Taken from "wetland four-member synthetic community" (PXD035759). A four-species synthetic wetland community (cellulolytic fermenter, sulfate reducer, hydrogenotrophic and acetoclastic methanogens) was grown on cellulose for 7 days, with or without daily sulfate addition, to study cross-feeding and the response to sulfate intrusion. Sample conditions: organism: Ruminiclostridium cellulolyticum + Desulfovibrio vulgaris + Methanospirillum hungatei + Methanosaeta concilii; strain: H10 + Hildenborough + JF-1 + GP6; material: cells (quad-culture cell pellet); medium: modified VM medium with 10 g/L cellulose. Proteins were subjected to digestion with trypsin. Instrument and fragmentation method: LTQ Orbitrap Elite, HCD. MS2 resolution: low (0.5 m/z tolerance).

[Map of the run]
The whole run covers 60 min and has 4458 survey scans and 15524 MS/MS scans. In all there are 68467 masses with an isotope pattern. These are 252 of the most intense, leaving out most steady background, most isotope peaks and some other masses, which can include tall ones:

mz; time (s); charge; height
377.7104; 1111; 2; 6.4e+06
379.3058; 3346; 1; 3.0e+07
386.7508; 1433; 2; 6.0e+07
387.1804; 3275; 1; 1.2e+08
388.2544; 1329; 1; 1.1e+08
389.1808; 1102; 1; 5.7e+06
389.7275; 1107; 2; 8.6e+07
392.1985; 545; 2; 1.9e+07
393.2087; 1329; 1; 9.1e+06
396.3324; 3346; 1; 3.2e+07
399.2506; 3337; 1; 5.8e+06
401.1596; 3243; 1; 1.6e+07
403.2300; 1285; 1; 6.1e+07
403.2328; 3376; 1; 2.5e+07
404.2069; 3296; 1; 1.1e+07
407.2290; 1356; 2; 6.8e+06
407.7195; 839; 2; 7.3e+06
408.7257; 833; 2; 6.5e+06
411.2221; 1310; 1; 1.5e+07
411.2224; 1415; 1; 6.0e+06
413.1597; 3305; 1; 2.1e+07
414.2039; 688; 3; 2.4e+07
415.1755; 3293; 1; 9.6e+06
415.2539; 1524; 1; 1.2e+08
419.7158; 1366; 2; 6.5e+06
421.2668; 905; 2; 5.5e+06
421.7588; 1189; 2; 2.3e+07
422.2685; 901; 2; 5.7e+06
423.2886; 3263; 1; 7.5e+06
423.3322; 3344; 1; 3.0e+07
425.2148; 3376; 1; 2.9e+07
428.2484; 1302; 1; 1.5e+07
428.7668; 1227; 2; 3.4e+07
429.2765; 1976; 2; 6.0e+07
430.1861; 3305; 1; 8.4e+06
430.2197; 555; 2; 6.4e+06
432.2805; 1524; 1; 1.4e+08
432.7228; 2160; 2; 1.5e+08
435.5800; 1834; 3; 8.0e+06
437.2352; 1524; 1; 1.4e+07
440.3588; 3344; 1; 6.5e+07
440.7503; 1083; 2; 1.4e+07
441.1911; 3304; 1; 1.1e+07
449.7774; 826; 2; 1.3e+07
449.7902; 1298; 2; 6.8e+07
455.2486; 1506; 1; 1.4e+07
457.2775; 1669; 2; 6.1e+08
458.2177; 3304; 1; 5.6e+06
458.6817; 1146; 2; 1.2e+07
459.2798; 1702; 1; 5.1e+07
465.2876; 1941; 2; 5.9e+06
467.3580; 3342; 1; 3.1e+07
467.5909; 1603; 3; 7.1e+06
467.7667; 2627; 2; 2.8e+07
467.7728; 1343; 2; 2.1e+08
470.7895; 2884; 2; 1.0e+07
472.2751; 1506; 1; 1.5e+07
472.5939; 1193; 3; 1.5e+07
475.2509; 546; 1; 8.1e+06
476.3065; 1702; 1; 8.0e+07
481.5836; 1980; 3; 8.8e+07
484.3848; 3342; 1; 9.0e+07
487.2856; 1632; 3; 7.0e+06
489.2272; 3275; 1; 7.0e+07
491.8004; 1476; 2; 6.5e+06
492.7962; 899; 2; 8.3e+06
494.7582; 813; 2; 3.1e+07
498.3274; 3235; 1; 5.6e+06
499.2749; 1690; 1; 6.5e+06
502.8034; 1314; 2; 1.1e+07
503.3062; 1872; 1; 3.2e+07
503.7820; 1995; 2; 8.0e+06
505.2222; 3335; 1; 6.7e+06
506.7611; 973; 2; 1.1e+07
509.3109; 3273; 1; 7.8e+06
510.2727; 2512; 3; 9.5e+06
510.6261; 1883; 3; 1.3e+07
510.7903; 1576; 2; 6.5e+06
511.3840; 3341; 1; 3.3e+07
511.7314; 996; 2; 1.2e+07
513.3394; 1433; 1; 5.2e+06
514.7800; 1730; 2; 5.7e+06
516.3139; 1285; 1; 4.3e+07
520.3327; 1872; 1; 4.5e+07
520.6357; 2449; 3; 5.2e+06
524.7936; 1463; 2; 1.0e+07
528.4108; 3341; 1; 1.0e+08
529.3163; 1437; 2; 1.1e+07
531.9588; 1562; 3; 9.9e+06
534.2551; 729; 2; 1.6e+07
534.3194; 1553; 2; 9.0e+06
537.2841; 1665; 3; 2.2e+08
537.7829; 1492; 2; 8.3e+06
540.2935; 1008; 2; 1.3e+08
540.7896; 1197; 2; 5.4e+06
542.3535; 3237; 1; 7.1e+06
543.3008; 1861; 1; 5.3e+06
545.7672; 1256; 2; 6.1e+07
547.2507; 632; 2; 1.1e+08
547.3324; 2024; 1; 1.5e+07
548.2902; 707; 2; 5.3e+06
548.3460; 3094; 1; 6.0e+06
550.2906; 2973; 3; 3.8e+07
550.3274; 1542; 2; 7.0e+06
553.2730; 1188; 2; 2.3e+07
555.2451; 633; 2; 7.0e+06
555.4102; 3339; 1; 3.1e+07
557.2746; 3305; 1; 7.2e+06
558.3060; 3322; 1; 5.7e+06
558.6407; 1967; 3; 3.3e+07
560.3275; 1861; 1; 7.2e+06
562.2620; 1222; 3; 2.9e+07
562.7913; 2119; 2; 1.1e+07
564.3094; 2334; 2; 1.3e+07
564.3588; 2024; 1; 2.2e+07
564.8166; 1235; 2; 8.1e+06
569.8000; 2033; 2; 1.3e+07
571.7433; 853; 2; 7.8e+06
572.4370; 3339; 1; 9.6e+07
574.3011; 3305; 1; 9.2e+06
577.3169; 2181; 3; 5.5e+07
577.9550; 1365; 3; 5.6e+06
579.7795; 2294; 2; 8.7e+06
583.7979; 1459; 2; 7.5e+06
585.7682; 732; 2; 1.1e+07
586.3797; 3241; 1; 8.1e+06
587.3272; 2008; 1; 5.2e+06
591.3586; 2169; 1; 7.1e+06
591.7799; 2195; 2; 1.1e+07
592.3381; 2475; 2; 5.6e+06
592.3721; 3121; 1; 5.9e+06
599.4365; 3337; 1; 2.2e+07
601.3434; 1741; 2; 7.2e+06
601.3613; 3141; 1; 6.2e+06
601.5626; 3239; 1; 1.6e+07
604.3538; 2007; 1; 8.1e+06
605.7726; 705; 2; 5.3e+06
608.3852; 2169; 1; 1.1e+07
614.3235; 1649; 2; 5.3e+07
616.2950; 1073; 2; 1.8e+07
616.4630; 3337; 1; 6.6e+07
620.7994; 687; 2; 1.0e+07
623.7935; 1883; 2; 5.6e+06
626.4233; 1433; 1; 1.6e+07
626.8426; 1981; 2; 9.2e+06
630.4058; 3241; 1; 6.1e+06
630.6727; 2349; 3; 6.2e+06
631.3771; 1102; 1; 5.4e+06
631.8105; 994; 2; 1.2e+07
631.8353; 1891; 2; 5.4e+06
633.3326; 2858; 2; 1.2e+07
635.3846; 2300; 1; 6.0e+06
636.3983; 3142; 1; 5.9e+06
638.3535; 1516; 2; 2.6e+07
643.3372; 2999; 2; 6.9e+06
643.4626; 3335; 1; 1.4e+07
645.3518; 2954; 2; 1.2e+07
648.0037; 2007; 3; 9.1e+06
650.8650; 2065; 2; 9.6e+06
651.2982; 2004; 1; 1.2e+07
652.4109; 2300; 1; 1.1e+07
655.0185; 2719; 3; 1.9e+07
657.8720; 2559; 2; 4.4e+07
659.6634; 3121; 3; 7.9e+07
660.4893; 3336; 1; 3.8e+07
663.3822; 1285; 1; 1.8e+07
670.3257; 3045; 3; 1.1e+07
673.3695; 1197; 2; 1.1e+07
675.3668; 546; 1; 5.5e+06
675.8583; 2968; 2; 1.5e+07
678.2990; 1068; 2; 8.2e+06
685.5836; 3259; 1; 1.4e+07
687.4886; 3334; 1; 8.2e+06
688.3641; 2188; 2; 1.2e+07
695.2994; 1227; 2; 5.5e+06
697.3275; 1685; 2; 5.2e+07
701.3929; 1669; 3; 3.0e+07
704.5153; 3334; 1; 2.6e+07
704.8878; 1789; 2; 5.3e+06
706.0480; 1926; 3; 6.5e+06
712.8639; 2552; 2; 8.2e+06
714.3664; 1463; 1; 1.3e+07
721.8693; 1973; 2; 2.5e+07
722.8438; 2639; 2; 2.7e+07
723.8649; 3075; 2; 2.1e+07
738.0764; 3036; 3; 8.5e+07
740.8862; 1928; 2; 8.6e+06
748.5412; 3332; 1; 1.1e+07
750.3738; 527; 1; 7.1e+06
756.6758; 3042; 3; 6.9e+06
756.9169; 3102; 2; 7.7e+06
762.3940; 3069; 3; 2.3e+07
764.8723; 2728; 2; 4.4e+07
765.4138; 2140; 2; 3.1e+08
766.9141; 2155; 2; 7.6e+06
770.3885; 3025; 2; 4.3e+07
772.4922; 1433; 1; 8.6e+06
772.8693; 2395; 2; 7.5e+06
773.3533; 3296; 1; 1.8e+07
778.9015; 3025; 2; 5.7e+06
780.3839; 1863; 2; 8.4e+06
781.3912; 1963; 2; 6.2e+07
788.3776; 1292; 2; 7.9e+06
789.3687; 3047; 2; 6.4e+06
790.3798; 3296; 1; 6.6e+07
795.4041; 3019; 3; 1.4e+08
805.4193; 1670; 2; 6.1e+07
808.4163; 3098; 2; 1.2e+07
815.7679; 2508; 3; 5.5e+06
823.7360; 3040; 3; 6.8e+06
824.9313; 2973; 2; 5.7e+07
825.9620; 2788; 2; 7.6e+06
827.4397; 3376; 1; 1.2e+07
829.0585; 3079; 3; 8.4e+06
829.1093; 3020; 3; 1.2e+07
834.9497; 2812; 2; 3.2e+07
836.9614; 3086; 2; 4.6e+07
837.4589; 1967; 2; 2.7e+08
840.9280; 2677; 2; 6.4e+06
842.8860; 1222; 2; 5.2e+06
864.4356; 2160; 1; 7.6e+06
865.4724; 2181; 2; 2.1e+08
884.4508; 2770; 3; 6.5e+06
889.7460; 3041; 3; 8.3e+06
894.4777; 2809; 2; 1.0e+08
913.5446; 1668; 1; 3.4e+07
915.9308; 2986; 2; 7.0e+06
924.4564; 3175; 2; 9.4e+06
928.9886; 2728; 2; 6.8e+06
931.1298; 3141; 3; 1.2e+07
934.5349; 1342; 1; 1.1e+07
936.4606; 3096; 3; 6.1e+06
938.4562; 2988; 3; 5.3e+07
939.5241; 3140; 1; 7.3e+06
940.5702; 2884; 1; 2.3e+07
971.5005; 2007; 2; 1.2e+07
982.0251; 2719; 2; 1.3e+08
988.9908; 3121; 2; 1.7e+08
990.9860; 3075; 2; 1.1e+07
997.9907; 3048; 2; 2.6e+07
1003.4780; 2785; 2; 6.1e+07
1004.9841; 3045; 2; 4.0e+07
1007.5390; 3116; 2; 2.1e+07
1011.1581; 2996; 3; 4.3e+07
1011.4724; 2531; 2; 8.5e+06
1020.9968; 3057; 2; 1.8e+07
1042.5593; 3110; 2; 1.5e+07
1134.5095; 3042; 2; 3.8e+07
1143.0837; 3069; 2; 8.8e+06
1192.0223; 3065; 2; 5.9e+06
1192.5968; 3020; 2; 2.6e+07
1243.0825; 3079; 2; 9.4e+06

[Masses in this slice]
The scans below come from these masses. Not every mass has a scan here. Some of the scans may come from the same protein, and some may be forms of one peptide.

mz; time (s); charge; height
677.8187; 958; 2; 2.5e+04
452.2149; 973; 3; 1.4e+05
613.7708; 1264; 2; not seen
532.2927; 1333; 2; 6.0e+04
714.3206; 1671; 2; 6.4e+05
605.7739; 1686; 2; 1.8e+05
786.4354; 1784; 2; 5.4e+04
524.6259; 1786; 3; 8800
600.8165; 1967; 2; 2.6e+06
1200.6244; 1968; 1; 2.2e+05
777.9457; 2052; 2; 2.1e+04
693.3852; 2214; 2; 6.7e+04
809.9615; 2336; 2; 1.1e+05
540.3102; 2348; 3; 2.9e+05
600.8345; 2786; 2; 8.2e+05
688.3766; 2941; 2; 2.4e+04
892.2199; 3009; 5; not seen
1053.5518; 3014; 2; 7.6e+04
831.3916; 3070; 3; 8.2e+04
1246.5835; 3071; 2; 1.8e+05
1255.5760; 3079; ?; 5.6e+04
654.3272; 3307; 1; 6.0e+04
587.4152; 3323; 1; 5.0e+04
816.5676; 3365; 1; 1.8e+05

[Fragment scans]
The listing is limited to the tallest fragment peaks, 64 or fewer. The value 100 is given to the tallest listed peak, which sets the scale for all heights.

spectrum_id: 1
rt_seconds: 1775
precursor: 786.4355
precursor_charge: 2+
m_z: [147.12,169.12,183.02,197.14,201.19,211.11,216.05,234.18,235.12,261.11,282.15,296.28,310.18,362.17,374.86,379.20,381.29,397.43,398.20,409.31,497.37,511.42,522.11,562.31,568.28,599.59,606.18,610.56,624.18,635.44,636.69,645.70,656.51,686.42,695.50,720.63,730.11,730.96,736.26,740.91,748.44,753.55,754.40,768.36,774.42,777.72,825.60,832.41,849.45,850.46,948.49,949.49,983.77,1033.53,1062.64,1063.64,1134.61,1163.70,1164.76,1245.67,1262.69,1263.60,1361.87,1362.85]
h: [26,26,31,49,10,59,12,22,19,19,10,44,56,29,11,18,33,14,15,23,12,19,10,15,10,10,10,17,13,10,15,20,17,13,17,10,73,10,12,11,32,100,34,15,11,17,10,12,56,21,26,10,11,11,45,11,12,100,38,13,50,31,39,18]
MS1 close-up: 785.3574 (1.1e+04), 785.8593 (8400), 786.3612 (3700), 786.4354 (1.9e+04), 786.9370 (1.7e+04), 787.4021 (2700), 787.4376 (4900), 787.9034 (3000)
Ions assigned: 147.12 (y1 +K), 261.11 (y2 +N), 362.17 (y3 +T), 562.31 (y5 +TV), 748.44 (y7 +GE), 374.86 (y7++), 849.45 (y8 +T), 948.49 (y9 +V), 1062.64 (y10 +N), 1163.70 (y11 +T), 1262.69 (y12 +V), 1361.87 (y13 +V), 730.11 (y14++ +P), 211.11 (b2 +IP), 310.18 (b3 +V), 409.31 (b4 +V), 832.41 (y8-NH3), 1245.67 (y12-NH3), 282.15 (a3), 381.29 (a4), 695.50 (a7), 777.72 (precursor-H2O++), 850.46 (y8 iso1), 949.49 (y9 iso1), 1063.64 (y10 iso1), 1164.76 (y11 iso1), 1263.60 (y12 iso1), 1362.85 (y13 iso1)
Peptide: IPVVTNVTGETVTNK (very high)
Protein: Malonyl CoA-acyl carrier protein transacylase (Ccel_0683, B8I7Q6)

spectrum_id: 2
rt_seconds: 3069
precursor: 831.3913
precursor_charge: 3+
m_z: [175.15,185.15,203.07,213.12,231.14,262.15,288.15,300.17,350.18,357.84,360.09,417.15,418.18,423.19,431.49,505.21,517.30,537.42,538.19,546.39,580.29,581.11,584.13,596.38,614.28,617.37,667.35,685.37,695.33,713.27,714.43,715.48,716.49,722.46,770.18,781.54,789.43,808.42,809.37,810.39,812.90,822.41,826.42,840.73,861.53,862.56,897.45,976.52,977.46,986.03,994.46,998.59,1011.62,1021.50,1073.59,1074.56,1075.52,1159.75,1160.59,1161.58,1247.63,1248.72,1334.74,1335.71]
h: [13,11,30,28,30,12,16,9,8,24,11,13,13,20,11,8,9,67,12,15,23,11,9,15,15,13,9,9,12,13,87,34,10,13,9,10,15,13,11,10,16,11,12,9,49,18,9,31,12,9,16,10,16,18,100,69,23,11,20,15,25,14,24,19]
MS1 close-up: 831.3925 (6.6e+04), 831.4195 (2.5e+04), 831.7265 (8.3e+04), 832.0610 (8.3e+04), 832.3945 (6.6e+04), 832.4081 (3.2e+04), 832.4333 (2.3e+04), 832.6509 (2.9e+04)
Ions assigned: 175.15 (y1 +R), 417.15 (y3 +LE), 546.39 (y4 +E), 617.37 (y5 +A), 714.43 (y6 +P), 861.53 (y7 +F), 431.49 (y7++), 976.52 (y8 +D), 1073.59 (y9 +P), 537.42 (y9++), 1160.59 (y10 +S), 1247.63 (y11 +S), 1334.74 (y12 +S), 1021.50 (y18++), 231.14 (b2 +TE), 288.15 (b3 +G), 614.28 (b5 +YY), 713.27 (b6 +V), 826.42 (b7 +L), 897.45 (b8 +A), 1011.62 (b9 +N), 1159.75 (b21++), 789.43 (y14-H2O++), 213.12 (b2-H2O), 596.38 (b5-H2O), 695.33 (b6-H2O), 808.42 (b7-H2O), 994.46 (b9-NH3), 203.07 (a2), 423.19 (a4), 685.37 (a6), 715.48 (y6 iso1), 862.56 (y7 iso1), 977.46 (y8 iso1), 1074.56 (y9 iso1), 1161.58 (y10 iso1), 1248.72 (y11 iso1), 1335.71 (y12 iso1)
Peptide: TEGYYVLANFSSSPDFPAELER (very high)
Protein: Small ribosomal subunit protein bS6 (rpsF, B8I3W6)

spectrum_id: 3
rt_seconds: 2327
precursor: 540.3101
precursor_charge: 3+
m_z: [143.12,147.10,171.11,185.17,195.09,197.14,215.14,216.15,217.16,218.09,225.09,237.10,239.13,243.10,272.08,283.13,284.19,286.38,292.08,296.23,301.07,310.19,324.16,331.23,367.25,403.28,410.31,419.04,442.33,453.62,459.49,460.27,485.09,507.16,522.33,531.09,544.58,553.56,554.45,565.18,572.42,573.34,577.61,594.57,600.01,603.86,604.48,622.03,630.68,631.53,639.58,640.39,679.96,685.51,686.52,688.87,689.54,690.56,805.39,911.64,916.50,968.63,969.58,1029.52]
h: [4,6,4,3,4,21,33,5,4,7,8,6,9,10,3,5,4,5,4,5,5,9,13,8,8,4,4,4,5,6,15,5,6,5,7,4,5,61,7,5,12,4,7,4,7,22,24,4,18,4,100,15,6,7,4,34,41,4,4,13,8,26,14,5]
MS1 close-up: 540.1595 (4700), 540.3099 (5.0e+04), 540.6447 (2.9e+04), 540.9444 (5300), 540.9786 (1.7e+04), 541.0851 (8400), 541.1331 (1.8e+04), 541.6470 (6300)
Ions assigned: 147.10 (y1 +K), 331.23 (y3 +LA), 572.42 (y5 +LQ), 685.51 (y6 +L), 911.64 (y8 +PE), 968.63 (y9 +G), 553.56 (y10++ +H), 603.86 (y11++ +T), 639.58 (y12++ +A), 688.87 (y13++ +V), 243.10 (b2 +EL), 805.39 (b8), 442.33 (y4-NH3), 225.09 (b2-H2O), 324.16 (b3-H2O), 916.50 (b9-H2O), 215.14 (a2), 573.34 (y5 iso1), 686.52 (y6 iso1), 969.58 (y9 iso1)
Peptide: ELVATHGPELLQLAK (very high)
Protein: Homoserine dehydrogenase (Ccel_1452, B8I1Y0)

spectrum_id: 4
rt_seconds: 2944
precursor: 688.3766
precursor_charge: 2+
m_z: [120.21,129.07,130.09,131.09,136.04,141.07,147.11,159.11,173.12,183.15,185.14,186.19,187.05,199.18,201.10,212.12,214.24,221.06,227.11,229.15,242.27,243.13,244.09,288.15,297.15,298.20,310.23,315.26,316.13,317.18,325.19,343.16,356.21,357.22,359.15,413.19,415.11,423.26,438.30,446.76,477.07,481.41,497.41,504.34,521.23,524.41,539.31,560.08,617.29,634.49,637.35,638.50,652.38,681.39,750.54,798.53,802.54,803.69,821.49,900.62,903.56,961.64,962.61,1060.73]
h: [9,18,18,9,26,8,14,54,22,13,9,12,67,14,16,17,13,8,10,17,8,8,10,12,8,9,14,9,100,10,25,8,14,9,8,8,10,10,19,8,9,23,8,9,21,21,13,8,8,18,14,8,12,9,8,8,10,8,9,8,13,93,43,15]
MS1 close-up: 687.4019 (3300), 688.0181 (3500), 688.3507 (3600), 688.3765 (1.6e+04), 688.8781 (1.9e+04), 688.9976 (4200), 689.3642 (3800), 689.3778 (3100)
Ions assigned: 147.11 (y1 +K), 310.23 (y2 +Y), 423.26 (y3 +I), 524.41 (y4 +T), 637.35 (y5 +L), 750.54 (y6 +I), 961.64 (y8 +PN), 481.41 (y8++), 1060.73 (y9 +V), 187.05 (b2 +DA), 316.13 (b3 +E), 415.11 (b4 +V), 129.07 (y1-H2O), 130.09 (y1-NH3), 298.20 (b3-H2O), 159.11 (a2), 288.15 (a3), 136.04 (imm Y), 638.50 (y5 iso1), 962.61 (y8 iso1)
Peptide: DAEVPNILTIYK (very high)
Protein: Aminotransferase class I and II (Ccel_1965, B8I3H0)

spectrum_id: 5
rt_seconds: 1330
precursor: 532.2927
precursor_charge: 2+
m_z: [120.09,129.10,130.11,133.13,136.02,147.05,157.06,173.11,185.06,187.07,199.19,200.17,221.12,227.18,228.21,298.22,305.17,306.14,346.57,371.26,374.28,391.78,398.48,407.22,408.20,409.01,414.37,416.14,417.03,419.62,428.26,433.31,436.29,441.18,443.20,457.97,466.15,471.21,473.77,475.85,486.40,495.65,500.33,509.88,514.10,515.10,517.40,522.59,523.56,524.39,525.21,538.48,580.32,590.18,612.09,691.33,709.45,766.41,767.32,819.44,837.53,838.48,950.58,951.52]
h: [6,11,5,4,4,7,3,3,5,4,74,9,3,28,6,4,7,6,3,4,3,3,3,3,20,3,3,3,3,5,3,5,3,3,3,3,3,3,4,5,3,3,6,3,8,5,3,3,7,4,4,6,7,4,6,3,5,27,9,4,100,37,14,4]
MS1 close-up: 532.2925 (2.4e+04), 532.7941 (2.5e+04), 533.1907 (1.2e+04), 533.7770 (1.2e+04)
Ions assigned: 147.05 (y1 +K), 305.17 (y3 +GT), 433.31 (y4 +Q), 580.32 (y5 +F), 709.45 (y6 +E), 766.41 (y7 +G), 837.53 (y8 +A), 950.58 (y9 +L), 227.18 (b2 +LL), 298.22 (b3 +A), 129.10 (y1-H2O), 691.33 (y6-H2O), 819.44 (y8-H2O), 199.19 (a2), 120.09 (imm F), 767.32 (y7 iso1), 838.48 (y8 iso1), 951.52 (y9 iso1)
Peptide: LLAGEFQGTK (very high)
Protein: Pirin domain protein (Ccel_2756, B8I7I9)

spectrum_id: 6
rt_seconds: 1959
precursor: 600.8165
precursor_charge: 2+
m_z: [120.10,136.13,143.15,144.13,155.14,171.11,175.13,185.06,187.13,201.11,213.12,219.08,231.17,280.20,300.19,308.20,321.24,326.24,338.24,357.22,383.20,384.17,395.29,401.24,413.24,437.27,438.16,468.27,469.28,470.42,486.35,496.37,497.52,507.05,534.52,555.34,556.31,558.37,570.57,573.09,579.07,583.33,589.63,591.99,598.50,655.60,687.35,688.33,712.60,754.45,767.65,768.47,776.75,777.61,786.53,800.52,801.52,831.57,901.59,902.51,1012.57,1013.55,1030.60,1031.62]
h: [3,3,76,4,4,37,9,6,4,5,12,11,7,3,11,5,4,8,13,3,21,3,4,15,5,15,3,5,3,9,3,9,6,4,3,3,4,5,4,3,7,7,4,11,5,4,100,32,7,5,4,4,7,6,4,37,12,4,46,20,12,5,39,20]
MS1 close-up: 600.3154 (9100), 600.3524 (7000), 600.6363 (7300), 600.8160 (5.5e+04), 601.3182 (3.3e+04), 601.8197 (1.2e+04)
Ions assigned: 175.13 (y1 +R), 338.24 (y2 +Y), 437.27 (y3 +V), 687.35 (y5 +SY), 800.52 (y6 +I), 901.59 (y7 +T), 1030.60 (y8 +E), 171.11 (b2 +GI), 300.19 (b3 +E), 401.24 (b4 +T), 321.24 (y2-NH3), 1012.57 (y8-H2O), 383.20 (b4-H2O), 496.37 (b5-H2O), 143.15 (a2), 486.35 (a5), 591.99 (precursor-H2O++), 136.13 (imm Y), 438.16 (y3 iso1), 688.33 (y5 iso1), 801.52 (y6 iso1), 902.51 (y7 iso1), 1031.62 (y8 iso1)
Peptide: GIETISYVYR (very high)
Protein: Pirin domain protein (Ccel_2756, B8I7I9)

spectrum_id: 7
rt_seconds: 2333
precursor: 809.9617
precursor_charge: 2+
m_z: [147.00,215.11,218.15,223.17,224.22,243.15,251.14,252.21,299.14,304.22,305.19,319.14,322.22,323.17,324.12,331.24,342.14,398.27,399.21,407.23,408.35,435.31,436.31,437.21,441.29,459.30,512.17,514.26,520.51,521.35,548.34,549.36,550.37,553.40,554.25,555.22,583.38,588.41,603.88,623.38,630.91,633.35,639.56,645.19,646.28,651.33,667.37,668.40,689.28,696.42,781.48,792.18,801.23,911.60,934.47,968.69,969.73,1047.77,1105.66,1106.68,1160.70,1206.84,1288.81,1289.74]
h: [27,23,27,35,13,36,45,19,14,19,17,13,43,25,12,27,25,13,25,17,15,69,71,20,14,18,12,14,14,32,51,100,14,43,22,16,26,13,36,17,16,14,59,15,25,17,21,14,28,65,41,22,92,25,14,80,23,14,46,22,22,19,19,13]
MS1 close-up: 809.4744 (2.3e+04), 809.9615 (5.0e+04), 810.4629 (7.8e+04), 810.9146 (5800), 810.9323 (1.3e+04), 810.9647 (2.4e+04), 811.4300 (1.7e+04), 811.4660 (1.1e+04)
Same neutral mass as scan 3, in a different charge state and at about the same time. The peaks in common include that scan's b2, y1, y3, y8, y9, y10++, y11++ and y12++.
Ions assigned: 147.00 (y1 +K), 218.15 (y2 +A), 331.24 (y3 +L), 459.30 (y4 +Q), 911.60 (y8), 968.69 (y9 +G), 1105.66 (y10 +H), 553.40 (y10++), 1206.84 (y11 +T), 603.88 (y11++), 639.56 (y12++ +A), 243.15 (b2 +EL), 342.14 (b3 +V), 514.26 (b5 +AT), 651.33 (b6 +H), 934.47 (b9 +GPE), 1160.70 (b11 +LL), 1288.81 (b12 +Q), 441.29 (y4-H2O), 667.37 (y6-H2O), 633.35 (b6-H2O), 215.11 (a2), 623.38 (a6), 801.23 (precursor-H2O++), 969.73 (y9 iso1), 1106.68 (y10 iso1), 1289.74 (b12 iso1)
Peptide: ELVATHGPELLQLAK (very high)
Protein: Homoserine dehydrogenase (Ccel_1452, B8I1Y0)

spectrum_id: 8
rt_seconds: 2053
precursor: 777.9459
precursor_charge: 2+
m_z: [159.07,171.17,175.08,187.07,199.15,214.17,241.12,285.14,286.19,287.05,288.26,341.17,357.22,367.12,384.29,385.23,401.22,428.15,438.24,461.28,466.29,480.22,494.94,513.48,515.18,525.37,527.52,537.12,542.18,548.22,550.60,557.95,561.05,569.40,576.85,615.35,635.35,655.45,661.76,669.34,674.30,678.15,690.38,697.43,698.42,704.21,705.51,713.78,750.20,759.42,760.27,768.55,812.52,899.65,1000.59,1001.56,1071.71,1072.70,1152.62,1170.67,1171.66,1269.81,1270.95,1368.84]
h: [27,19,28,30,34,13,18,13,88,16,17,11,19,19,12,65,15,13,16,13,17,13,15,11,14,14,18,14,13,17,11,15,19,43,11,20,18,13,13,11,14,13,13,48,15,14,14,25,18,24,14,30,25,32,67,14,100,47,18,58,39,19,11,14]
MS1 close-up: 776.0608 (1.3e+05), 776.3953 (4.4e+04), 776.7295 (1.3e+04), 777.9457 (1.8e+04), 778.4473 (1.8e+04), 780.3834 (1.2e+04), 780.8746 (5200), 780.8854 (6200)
Ions assigned: 175.08 (y1 +R), 288.26 (y2 +I), 401.22 (y3 +L), 569.40 (y5 +PA), 697.43 (y6 +Q), 812.52 (y7 +D), 899.65 (y8 +S), 1000.59 (y9 +T), 1071.71 (y10 +A), 1170.67 (y11 +V), 1269.81 (y12 +V), 635.35 (y12++), 1368.84 (y13 +V), 187.07 (b2 +SV), 286.19 (b3 +V), 385.23 (b4 +V), 384.29 (y3-NH3), 1152.62 (y11-H2O), 466.29 (b5-H2O), 159.07 (a2), 357.22 (a4), 698.42 (y6 iso1), 1001.56 (y9 iso1), 1072.70 (y10 iso1), 1171.66 (y11 iso1), 1270.95 (y12 iso1)
Peptide: SVVVVATSDQPALIR (very high)
Protein: ATPase FliI/YscN (Ccel_2048, B8I3Q1)

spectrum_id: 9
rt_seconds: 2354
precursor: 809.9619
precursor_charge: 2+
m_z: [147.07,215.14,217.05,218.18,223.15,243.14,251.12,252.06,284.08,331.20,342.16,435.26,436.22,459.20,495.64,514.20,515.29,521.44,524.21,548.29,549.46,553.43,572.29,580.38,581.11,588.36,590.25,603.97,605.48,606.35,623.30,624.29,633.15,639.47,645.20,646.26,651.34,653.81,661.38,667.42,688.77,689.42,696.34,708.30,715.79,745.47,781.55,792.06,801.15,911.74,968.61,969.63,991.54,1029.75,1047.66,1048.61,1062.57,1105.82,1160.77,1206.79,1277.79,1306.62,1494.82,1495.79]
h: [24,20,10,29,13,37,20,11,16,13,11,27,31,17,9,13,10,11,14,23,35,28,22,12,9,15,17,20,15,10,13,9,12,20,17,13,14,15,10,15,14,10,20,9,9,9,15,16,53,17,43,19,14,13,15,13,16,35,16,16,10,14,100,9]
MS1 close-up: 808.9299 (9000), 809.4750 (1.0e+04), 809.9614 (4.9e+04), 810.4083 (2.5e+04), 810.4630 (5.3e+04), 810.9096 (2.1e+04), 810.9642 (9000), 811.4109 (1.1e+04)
The same precursor as scan 7 and at about the same time. The peaks in common include scan 7's y4, y8, y9, y10, y10++, y11, y11++ and y12++.
Ions assigned: 147.07 (y1 +K), 218.18 (y2 +A), 331.20 (y3 +L), 459.20 (y4 +Q), 572.29 (y5 +L), 911.74 (y8 +PEL), 968.61 (y9 +G), 1105.82 (y10 +H), 553.43 (y10++), 1206.79 (y11 +T), 603.97 (y11++), 1277.79 (y12 +A), 639.47 (y12++), 745.47 (y14++ +LV), 243.14 (b2 +EL), 342.16 (b3 +V), 514.20 (b5 +AT), 651.34 (b6 +H), 708.30 (b7 +G), 1047.66 (b10 +PEL), 1160.77 (b11 +L), 667.42 (y6-H2O), 215.14 (a2), 623.30 (a6), 801.15 (precursor-H2O++), 969.63 (y9 iso1)
Peptide: ELVATHGPELLQLAK (very high)
Protein: Homoserine dehydrogenase (Ccel_1452, B8I1Y0)

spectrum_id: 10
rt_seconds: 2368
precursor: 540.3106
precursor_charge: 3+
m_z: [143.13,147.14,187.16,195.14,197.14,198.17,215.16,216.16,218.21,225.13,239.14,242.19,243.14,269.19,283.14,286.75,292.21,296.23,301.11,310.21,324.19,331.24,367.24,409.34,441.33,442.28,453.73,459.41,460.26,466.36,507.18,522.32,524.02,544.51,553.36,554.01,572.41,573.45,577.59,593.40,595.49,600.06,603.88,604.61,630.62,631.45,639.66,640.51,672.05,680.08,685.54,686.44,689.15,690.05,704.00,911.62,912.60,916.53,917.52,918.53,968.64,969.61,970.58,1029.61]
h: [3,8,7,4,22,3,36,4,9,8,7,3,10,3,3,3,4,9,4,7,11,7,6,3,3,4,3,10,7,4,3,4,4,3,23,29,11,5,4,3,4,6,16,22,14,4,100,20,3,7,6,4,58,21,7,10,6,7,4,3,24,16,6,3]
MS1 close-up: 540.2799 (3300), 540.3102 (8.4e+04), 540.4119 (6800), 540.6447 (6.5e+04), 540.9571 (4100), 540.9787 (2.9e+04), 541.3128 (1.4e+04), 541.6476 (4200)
Same neutral mass as scan 9, at another charge and at about the same time. Recurring here: scan 9's y3, y4, y5, y8, y9, y10++, y11++ and y12++.
Ions assigned: 147.14 (y1 +K), 218.21 (y2 +A), 331.24 (y3 +L), 459.41 (y4 +Q), 572.41 (y5 +L), 286.75 (y5++), 685.54 (y6 +L), 911.62 (y8 +PE), 968.64 (y9 +G), 553.36 (y10++ +H), 603.88 (y11++ +T), 639.66 (y12++ +A), 689.15 (y13++ +V), 243.14 (b2 +EL), 441.33 (y4-H2O), 442.28 (y4-NH3), 630.62 (y12-H2O++), 225.13 (b2-H2O), 324.19 (b3-H2O), 916.53 (b9-H2O), 1029.61 (b10-H2O), 215.16 (a2), 573.45 (y5 iso1), 686.44 (y6 iso1), 912.60 (y8 iso1), 917.52 (b9-H2O iso1), 969.61 (y9 iso1)
Peptide: ELVATHGPELLQLAK (very high)
Protein: Homoserine dehydrogenase (Ccel_1452, B8I1Y0)

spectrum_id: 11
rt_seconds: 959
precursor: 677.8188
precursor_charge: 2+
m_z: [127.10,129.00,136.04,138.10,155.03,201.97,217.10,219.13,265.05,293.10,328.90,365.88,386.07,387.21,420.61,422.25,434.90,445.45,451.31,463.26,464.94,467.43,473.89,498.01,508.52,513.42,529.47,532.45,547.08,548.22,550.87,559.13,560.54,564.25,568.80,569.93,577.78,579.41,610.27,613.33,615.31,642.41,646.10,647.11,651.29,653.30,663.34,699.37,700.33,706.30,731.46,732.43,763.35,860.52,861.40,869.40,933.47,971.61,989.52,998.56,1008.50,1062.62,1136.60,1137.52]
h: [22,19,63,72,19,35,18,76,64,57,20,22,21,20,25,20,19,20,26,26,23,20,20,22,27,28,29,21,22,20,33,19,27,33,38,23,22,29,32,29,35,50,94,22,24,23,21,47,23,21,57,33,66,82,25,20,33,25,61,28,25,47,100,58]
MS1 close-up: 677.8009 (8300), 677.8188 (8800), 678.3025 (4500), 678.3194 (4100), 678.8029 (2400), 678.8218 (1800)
Ions assigned: 731.46 (y6), 860.52 (y7 +E), 989.52 (y8 +E), 1136.60 (y9 +F), 568.80 (y9++), 642.41 (y10++ +M(+15.99)), 219.13 (b2 +AM(+15.99)), 663.34 (b6-H2O), 653.30 (a6), 732.43 (y6 iso1), 861.40 (y7 iso1), 1137.52 (y9 iso1)
Peptide: AM(+15.99)FEEGEELRK (very high)
Protein: Aminotransferase class I and II (Ccel_1965, B8I3H0)

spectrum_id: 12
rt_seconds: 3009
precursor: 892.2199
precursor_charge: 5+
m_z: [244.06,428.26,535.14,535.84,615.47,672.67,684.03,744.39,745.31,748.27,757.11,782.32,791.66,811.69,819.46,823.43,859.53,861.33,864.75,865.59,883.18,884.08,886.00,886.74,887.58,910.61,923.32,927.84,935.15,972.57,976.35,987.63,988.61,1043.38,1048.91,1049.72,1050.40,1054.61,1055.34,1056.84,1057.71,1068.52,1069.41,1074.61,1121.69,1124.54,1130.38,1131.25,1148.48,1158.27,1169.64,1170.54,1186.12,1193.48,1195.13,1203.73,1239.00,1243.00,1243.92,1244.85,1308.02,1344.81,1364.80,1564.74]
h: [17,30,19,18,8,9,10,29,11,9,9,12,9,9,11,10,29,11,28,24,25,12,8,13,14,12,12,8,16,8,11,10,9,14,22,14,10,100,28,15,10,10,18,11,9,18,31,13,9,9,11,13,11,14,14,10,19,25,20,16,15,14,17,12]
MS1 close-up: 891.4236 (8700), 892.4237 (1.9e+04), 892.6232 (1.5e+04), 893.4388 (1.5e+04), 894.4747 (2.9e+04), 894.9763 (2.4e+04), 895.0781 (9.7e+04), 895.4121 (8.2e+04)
Ions assigned: none made
Peptide: no reliable match

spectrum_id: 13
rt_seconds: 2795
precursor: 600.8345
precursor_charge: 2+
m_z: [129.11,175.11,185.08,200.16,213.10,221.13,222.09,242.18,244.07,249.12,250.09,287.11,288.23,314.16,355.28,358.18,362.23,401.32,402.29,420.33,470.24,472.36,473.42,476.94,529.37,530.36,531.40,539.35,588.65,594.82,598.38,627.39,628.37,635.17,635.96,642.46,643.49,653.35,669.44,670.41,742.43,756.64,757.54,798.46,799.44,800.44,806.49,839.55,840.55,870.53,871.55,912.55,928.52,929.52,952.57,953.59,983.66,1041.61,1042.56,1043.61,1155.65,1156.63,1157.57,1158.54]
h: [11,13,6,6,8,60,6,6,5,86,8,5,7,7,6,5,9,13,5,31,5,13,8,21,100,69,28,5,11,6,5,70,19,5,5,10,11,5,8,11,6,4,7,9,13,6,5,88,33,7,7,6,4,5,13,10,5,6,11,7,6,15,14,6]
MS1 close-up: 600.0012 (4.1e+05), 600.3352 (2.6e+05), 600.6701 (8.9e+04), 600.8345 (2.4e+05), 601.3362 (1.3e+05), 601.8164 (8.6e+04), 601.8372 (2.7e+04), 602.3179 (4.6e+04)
Ions assigned: 175.11 (y1 +R), 288.23 (y2 +L), 401.32 (y3 +L), 530.36 (y4 +E), 627.39 (y5 +P), 314.16 (y5++), 742.43 (y6 +D), 839.55 (y7 +P), 420.33 (y7++), 952.57 (y8 +L), 476.94 (y8++), 249.12 (b2 +TF), 362.23 (b3 +L), 800.44 (b7), 653.35 (b6-H2O), 221.13 (a2), 531.40 (y4 iso1), 628.37 (y5 iso1), 840.55 (y7 iso1), 953.59 (y8 iso1)
Peptide: TFLPDPELLR (very high)
Protein: Aminotransferase class I and II (Ccel_1965, B8I3H0)

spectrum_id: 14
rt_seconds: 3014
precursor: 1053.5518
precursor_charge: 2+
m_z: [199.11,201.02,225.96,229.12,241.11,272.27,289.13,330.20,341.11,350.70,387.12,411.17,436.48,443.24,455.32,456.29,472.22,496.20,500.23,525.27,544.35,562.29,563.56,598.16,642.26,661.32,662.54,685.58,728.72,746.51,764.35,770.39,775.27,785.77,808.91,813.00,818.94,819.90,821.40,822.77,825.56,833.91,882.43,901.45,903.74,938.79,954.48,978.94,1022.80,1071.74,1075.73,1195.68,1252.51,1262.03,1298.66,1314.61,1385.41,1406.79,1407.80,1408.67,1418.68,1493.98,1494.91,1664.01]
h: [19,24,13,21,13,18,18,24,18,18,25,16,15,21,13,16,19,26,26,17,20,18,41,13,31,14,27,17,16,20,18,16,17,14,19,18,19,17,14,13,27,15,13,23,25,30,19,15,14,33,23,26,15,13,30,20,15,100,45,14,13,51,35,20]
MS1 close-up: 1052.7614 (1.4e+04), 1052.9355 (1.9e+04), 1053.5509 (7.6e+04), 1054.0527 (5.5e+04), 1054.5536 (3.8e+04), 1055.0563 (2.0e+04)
Ions assigned: 563.56 (y5), 662.54 (y6 +V), 825.56 (y7 +Y), 954.48 (y8 +E), 1195.68 (y10 +QI), 1406.79 (y12 +PN), 1493.98 (y13 +S), 1664.01 (y15 +GL), 229.12 (b2 +ID), 443.24 (b4 +IT), 500.23 (b5 +G), 201.02 (a2), 472.22 (a5), 1407.80 (y12 iso1), 1494.91 (y13 iso1)
Peptide: IDITGLSPNQIEYVSSLEK (very high)
Protein: Transposase IS66 (Ccel_1836, B8I341)

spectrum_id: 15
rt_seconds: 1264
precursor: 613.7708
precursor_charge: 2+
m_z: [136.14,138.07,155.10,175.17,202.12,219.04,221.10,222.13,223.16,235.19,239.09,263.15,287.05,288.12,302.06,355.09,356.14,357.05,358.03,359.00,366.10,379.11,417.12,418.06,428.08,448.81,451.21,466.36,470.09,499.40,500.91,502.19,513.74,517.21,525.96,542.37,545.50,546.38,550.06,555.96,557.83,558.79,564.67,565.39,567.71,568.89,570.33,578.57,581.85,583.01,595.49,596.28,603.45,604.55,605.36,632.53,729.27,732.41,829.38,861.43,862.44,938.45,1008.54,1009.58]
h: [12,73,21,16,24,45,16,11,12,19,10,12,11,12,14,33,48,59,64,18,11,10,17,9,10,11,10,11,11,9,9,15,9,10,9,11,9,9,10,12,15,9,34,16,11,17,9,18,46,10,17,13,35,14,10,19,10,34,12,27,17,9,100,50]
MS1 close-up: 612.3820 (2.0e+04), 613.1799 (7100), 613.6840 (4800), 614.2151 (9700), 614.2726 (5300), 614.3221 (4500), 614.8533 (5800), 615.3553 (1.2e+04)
Against scan 11, this peptide measures about 128.10 Da lighter. The peaks in common include that scan's b2. Shifted by that mass, divided by the ion's charge: scan 11's y6 to 603.45 (y5 here), y7 to 732.41 (y6 here), y8 to 861.43 (y7 here), y9 to 1008.54 (y8 here), y10++ to 578.57 (y9++ here).
Ions assigned: 175.17 (y1 +R), 288.12 (y2 +L), 417.12 (y3 +E), 603.45 (y5 +GE), 732.41 (y6 +E), 861.43 (y7 +E), 1008.54 (y8 +F), 578.57 (y9++ +M(+15.99)), 219.04 (b2 +AM(+15.99)), 366.10 (b3 +F), 604.55 (y5 iso1), 862.44 (y7 iso1), 1009.58 (y8 iso1)
Peptide: AM(+15.99)FEEGEELR (very high)
Protein: Aminotransferase class I and II (Ccel_1965, B8I3H0)

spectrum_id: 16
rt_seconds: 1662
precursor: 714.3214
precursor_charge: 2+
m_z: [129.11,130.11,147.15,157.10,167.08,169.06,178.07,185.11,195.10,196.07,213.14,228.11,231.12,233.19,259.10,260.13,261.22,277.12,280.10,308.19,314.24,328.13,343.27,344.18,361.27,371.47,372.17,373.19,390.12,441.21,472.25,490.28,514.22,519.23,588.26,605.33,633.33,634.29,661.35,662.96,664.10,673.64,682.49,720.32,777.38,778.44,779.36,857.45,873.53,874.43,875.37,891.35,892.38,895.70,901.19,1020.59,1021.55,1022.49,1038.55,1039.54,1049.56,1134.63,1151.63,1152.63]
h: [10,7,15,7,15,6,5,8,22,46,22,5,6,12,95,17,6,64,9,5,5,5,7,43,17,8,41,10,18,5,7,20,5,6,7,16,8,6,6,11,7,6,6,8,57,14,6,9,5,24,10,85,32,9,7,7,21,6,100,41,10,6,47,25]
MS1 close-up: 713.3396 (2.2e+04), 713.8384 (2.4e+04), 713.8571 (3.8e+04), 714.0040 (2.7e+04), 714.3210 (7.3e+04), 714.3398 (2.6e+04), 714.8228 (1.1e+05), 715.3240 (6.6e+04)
Ions assigned: 147.15 (y1 +K), 361.27 (y3 +TL), 490.28 (y4 +E), 605.33 (y5 +D), 720.32 (y6 +D), 777.38 (y7 +G), 891.35 (y8 +N), 1038.55 (y9 +F), 1151.63 (y10 +I), 277.12 (b2 +EM(+15.99)), 390.12 (b3 +I), 129.11 (y1-H2O), 343.27 (y3-H2O), 472.25 (y4-H2O), 588.26 (y5-NH3), 873.53 (y8-H2O), 874.43 (y8-NH3), 1020.59 (y9-H2O), 1021.55 (y9-NH3), 1134.63 (y10-NH3), 259.10 (b2-H2O), 372.17 (b3-H2O), 519.23 (b4-H2O), 633.33 (b5-H2O), 373.19 (b3-H2O iso1), 778.44 (y7 iso1), 875.37 (y8-NH3 iso1), 892.38 (y8 iso1), 1022.49 (y9-NH3 iso1), 1039.54 (y9 iso1), 1152.63 (y10 iso1)
Peptide: EM(+15.99)IFNGDDETLK (very high)
Protein: Malonyl CoA-acyl carrier protein transacylase (Ccel_0683, B8I7Q6)

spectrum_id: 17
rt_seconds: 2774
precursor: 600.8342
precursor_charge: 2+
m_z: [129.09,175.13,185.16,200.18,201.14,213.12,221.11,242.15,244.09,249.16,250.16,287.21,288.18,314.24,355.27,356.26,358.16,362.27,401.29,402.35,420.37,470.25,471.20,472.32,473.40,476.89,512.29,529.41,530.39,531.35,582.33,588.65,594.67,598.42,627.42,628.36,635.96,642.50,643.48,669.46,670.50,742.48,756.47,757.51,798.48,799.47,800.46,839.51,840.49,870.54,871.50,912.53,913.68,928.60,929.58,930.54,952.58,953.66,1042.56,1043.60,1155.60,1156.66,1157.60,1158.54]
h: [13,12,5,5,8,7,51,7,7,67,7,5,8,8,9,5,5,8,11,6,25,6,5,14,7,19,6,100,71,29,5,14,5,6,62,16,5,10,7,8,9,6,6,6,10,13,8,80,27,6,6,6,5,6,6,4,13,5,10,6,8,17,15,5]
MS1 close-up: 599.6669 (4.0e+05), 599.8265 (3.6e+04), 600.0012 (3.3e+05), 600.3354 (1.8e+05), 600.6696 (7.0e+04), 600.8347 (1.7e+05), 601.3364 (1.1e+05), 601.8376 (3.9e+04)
The same precursor as scan 13 and at about the same time. Shared peaks include scan 13's y4, y5, y5++, y6, y7, y7++, y8 and y8++.
Ions assigned: 175.13 (y1 +R), 288.18 (y2 +L), 401.29 (y3 +L), 530.39 (y4 +E), 627.42 (y5 +P), 314.24 (y5++), 742.48 (y6 +D), 839.51 (y7 +P), 420.37 (y7++), 952.58 (y8 +L), 476.89 (y8++), 249.16 (b2 +TF), 362.27 (b3 +L), 800.46 (b7), 512.29 (y4-H2O), 221.11 (a2), 531.35 (y4 iso1), 628.36 (y5 iso1), 840.49 (y7 iso1), 953.66 (y8 iso1)
Peptide: TFLPDPELLR (very high)
Protein: Aminotransferase class I and II (Ccel_1965, B8I3H0)

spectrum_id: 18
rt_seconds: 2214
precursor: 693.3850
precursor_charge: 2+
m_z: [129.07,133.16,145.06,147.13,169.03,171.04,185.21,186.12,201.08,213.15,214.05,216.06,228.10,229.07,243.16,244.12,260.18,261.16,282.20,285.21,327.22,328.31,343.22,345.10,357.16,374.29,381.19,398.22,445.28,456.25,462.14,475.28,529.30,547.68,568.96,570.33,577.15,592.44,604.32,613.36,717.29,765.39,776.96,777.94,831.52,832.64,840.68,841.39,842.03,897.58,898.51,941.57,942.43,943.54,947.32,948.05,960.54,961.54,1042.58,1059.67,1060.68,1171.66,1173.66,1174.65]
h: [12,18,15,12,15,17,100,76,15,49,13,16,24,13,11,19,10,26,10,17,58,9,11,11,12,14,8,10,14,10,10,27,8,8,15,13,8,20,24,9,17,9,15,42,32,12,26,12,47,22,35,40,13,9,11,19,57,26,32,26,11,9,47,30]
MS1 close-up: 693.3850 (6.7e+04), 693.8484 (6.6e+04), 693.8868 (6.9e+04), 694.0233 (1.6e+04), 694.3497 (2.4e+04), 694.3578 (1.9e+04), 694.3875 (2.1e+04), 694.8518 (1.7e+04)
Ions assigned: 147.13 (y1 +K), 261.16 (y2 +N), 374.29 (y3 +L), 475.28 (y4 +T), 604.32 (y5 +E), 717.29 (y6 +L), 831.52 (y7 +N), 960.54 (y8 +E), 1059.67 (y9 +V), 1173.66 (y10 +N), 213.15 (b2 +VL), 327.22 (b3 +N), 129.07 (y1-H2O), 243.16 (y2-H2O), 244.12 (y2-NH3), 1042.58 (y9-NH3), 765.39 (b7-NH3), 185.21 (a2), 398.22 (a4), 832.64 (y7 iso1), 961.54 (y8 iso1), 1060.68 (y9 iso1), 1174.65 (y10 iso1)
Peptide: VLNVENLETLNK (very high)
Protein: Malonyl CoA-acyl carrier protein transacylase (Ccel_0683, B8I7Q6)

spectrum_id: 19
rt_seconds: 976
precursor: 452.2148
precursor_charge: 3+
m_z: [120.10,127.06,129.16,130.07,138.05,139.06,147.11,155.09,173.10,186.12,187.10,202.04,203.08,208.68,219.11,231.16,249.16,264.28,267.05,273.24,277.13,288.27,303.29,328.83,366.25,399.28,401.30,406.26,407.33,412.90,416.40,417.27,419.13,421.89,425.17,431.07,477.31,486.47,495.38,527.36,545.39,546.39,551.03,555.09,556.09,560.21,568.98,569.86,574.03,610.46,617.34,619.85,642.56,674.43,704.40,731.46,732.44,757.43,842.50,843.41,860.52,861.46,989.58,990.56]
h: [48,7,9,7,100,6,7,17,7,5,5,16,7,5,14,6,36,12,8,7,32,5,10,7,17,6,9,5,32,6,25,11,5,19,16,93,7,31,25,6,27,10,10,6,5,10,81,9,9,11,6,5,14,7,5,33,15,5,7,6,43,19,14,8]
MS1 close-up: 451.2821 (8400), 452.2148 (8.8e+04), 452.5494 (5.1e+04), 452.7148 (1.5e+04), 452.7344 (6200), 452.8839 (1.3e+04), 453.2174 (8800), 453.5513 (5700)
The same neutral mass as scan 11, at another charge and at about the same time. Recurring here: scan 11's b2, y6, y7, y8, y9++ and y10++.
Ions assigned: 147.11 (y1 +K), 303.29 (y2 +R), 416.40 (y3 +L), 208.68 (y3++), 545.39 (y4 +E), 273.24 (y4++), 674.43 (y5 +E), 731.46 (y6 +G), 860.52 (y7 +E), 431.07 (y7++), 989.58 (y8 +E), 568.98 (y9++ +F), 642.56 (y10++ +M(+15.99)), 219.11 (b2 +AM(+15.99)), 129.16 (y1-H2O), 399.28 (y3-NH3), 527.36 (y4-H2O), 328.83 (y5-H2O++), 842.50 (y7-H2O), 421.89 (y7-H2O++), 486.47 (y8-H2O++), 477.31 (b4-H2O), 366.25 (b3 or y6++), 495.38 (y8++ or b4), 120.10 (imm F), 546.39 (y4 iso1), 732.44 (y6 iso1), 861.46 (y7 iso1), 990.56 (y8 iso1)
Peptide: AM(+15.99)FEEGEELRK (very high)
Protein: Aminotransferase class I and II (Ccel_1965, B8I3H0)

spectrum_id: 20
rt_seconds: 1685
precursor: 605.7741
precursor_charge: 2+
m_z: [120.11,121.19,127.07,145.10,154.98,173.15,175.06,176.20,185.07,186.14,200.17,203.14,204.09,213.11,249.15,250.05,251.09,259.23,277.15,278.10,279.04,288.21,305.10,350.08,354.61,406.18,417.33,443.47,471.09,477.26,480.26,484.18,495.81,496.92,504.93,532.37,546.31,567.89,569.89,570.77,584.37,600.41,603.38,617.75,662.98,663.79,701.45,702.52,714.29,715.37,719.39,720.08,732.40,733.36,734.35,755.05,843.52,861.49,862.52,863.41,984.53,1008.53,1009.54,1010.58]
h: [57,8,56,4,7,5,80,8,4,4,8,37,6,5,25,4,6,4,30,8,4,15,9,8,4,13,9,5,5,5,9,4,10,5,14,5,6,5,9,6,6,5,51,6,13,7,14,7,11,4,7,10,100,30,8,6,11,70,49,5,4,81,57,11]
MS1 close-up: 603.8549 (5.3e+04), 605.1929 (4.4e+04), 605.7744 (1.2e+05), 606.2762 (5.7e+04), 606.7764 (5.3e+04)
Compared with scan 15, the neutral mass is about 15.99 Da lighter. Recurring here: that scan's y2, y3, y5, y6, y7 and y8. Shifted by that mass: scan 15's b2 to 203.14, b3 to 350.08.
Ions assigned: 288.21 (y2 +LR), 417.33 (y3 +E), 546.31 (y4 +E), 603.38 (y5 +G), 732.40 (y6 +E), 861.49 (y7 +E), 1008.53 (y8 +F), 504.93 (y8++), 203.14 (b2 +AM), 350.08 (b3 +F), 843.52 (y7-H2O), 495.81 (y8-H2O++), 185.07 (b2-H2O), 186.14 (b2-NH3), 175.06 (a2 or y1), 120.11 (imm F), 733.36 (y6 iso1), 862.52 (y7 iso1), 1009.54 (y8 iso1)
Peptide: AMFEEGEELR (very high)
Protein: Aminotransferase class I and II (Ccel_1965, B8I3H0)

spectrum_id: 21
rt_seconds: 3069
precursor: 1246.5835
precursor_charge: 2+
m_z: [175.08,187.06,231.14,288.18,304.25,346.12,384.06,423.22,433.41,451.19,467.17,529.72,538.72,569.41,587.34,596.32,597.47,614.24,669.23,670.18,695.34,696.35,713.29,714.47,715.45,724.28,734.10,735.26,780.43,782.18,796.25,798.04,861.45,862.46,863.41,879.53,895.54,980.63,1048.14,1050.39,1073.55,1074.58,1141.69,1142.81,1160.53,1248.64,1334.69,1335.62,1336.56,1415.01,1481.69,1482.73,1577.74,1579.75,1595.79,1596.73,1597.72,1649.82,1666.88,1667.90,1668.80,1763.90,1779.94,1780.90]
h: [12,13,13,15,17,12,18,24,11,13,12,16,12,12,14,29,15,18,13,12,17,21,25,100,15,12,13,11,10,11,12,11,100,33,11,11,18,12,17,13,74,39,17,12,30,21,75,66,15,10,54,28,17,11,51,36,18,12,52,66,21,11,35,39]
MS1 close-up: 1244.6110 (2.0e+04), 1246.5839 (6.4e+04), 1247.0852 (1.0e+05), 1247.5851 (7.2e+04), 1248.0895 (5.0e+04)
The same neutral mass as scan 2, in a different charge state and at about the same time. Recurring here: that scan's b5, b6, y1, y6, y7, y9, y10 and y12.
Ions assigned: 175.08 (y1 +R), 304.25 (y2 +E), 714.47 (y6), 861.45 (y7 +F), 1073.55 (y9 +PD), 1160.53 (y10 +S), 1334.69 (y12 +SS), 1481.69 (y13 +F), 1595.79 (y14 +N), 1666.88 (y15 +A), 1779.94 (y16 +L), 231.14 (b2 +TE), 288.18 (b3 +G), 451.19 (b4 +Y), 614.24 (b5 +Y), 713.29 (b6 +V), 1577.74 (y14-H2O), 1649.82 (y15-NH3), 596.32 (b5-H2O), 695.34 (b6-H2O), 879.53 (b8-H2O), 423.22 (a4), 696.35 (y6-H2O or b6-NH3), 597.47 (b5-H2O iso1), 715.45 (y6 iso1), 862.46 (y7 iso1), 1074.58 (y9 iso1), 1335.62 (y12 iso1), 1482.73 (y13 iso1), 1596.73 (y14 iso1), 1667.90 (y15 iso1), 1780.90 (y16 iso1)
Peptide: TEGYYVLANFSSSPDFPAELER (very high)
Protein: Small ribosomal subunit protein bS6 (rpsF, B8I3W6)

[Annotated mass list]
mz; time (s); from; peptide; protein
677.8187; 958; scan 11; AM(+15.99)FEEGEELRK; Aminotransferase class I and II (B8I3H0)
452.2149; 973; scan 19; AM(+15.99)FEEGEELRK; Aminotransferase class I and II (B8I3H0)
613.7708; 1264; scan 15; AM(+15.99)FEEGEELR; Aminotransferase class I and II (B8I3H0)
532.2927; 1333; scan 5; LLAGEFQGTK; Pirin domain protein (B8I7I9)
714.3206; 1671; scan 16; EM(+15.99)IFNGDDETLK; Malonyl CoA-acyl carrier protein transacylase (B8I7Q6)
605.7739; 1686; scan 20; AMFEEGEELR; Aminotransferase class I and II (B8I3H0)
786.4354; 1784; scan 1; IPVVTNVTGETVTNK; Malonyl CoA-acyl carrier protein transacylase (B8I7Q6)
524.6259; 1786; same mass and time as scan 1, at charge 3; IPVVTNVTGETVTNK; Malonyl CoA-acyl carrier protein transacylase (B8I7Q6)
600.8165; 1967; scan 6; GIETISYVYR; Pirin domain protein (B8I7I9)
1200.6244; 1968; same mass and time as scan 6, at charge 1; GIETISYVYR; Pirin domain protein (B8I7I9)
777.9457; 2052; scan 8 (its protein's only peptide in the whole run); SVVVVATSDQPALIR; ATPase FliI/YscN (B8I3Q1) (rests on one peptide)
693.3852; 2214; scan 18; VLNVENLETLNK; Malonyl CoA-acyl carrier protein transacylase (B8I7Q6)
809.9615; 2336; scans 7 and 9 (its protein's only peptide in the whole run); ELVATHGPELLQLAK; Homoserine dehydrogenase (B8I1Y0) (rests on one peptide)
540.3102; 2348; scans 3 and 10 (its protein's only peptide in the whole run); ELVATHGPELLQLAK; Homoserine dehydrogenase (B8I1Y0) (rests on one peptide)
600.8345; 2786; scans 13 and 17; TFLPDPELLR; Aminotransferase class I and II (B8I3H0)
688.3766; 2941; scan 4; DAEVPNILTIYK; Aminotransferase class I and II (B8I3H0)
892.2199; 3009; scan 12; unknown; -
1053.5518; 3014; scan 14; IDITGLSPNQIEYVSSLEK; Transposase IS66 (B8I341)
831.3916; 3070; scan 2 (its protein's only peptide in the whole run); TEGYYVLANFSSSPDFPAELER; rpsF (rests on one peptide)
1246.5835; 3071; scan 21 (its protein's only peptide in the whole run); TEGYYVLANFSSSPDFPAELER; rpsF (rests on one peptide)
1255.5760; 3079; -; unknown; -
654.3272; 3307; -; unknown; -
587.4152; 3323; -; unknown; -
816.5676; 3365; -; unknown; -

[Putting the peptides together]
- Scans 1, 16 and 18: 3 peptides of Malonyl CoA-acyl carrier protein transacylase (Ccel_0683, B8I7Q6). These scans cover residues 46-57, 225-239 and 293-304 of its 310 residues.
- Scans 4, 11, 13, 15, 17, 19 and 20: 4 peptides of Aminotransferase class I and II (Ccel_1965, B8I3H0). These scans cover residues 18-28, 153-162 and 222-233 of its 393 residues.
- Scans 5 and 6: 2 peptides of Pirin domain protein (Ccel_2756, B8I7I9). These scans cover residues 62-71 and 152-161 of its 279 residues.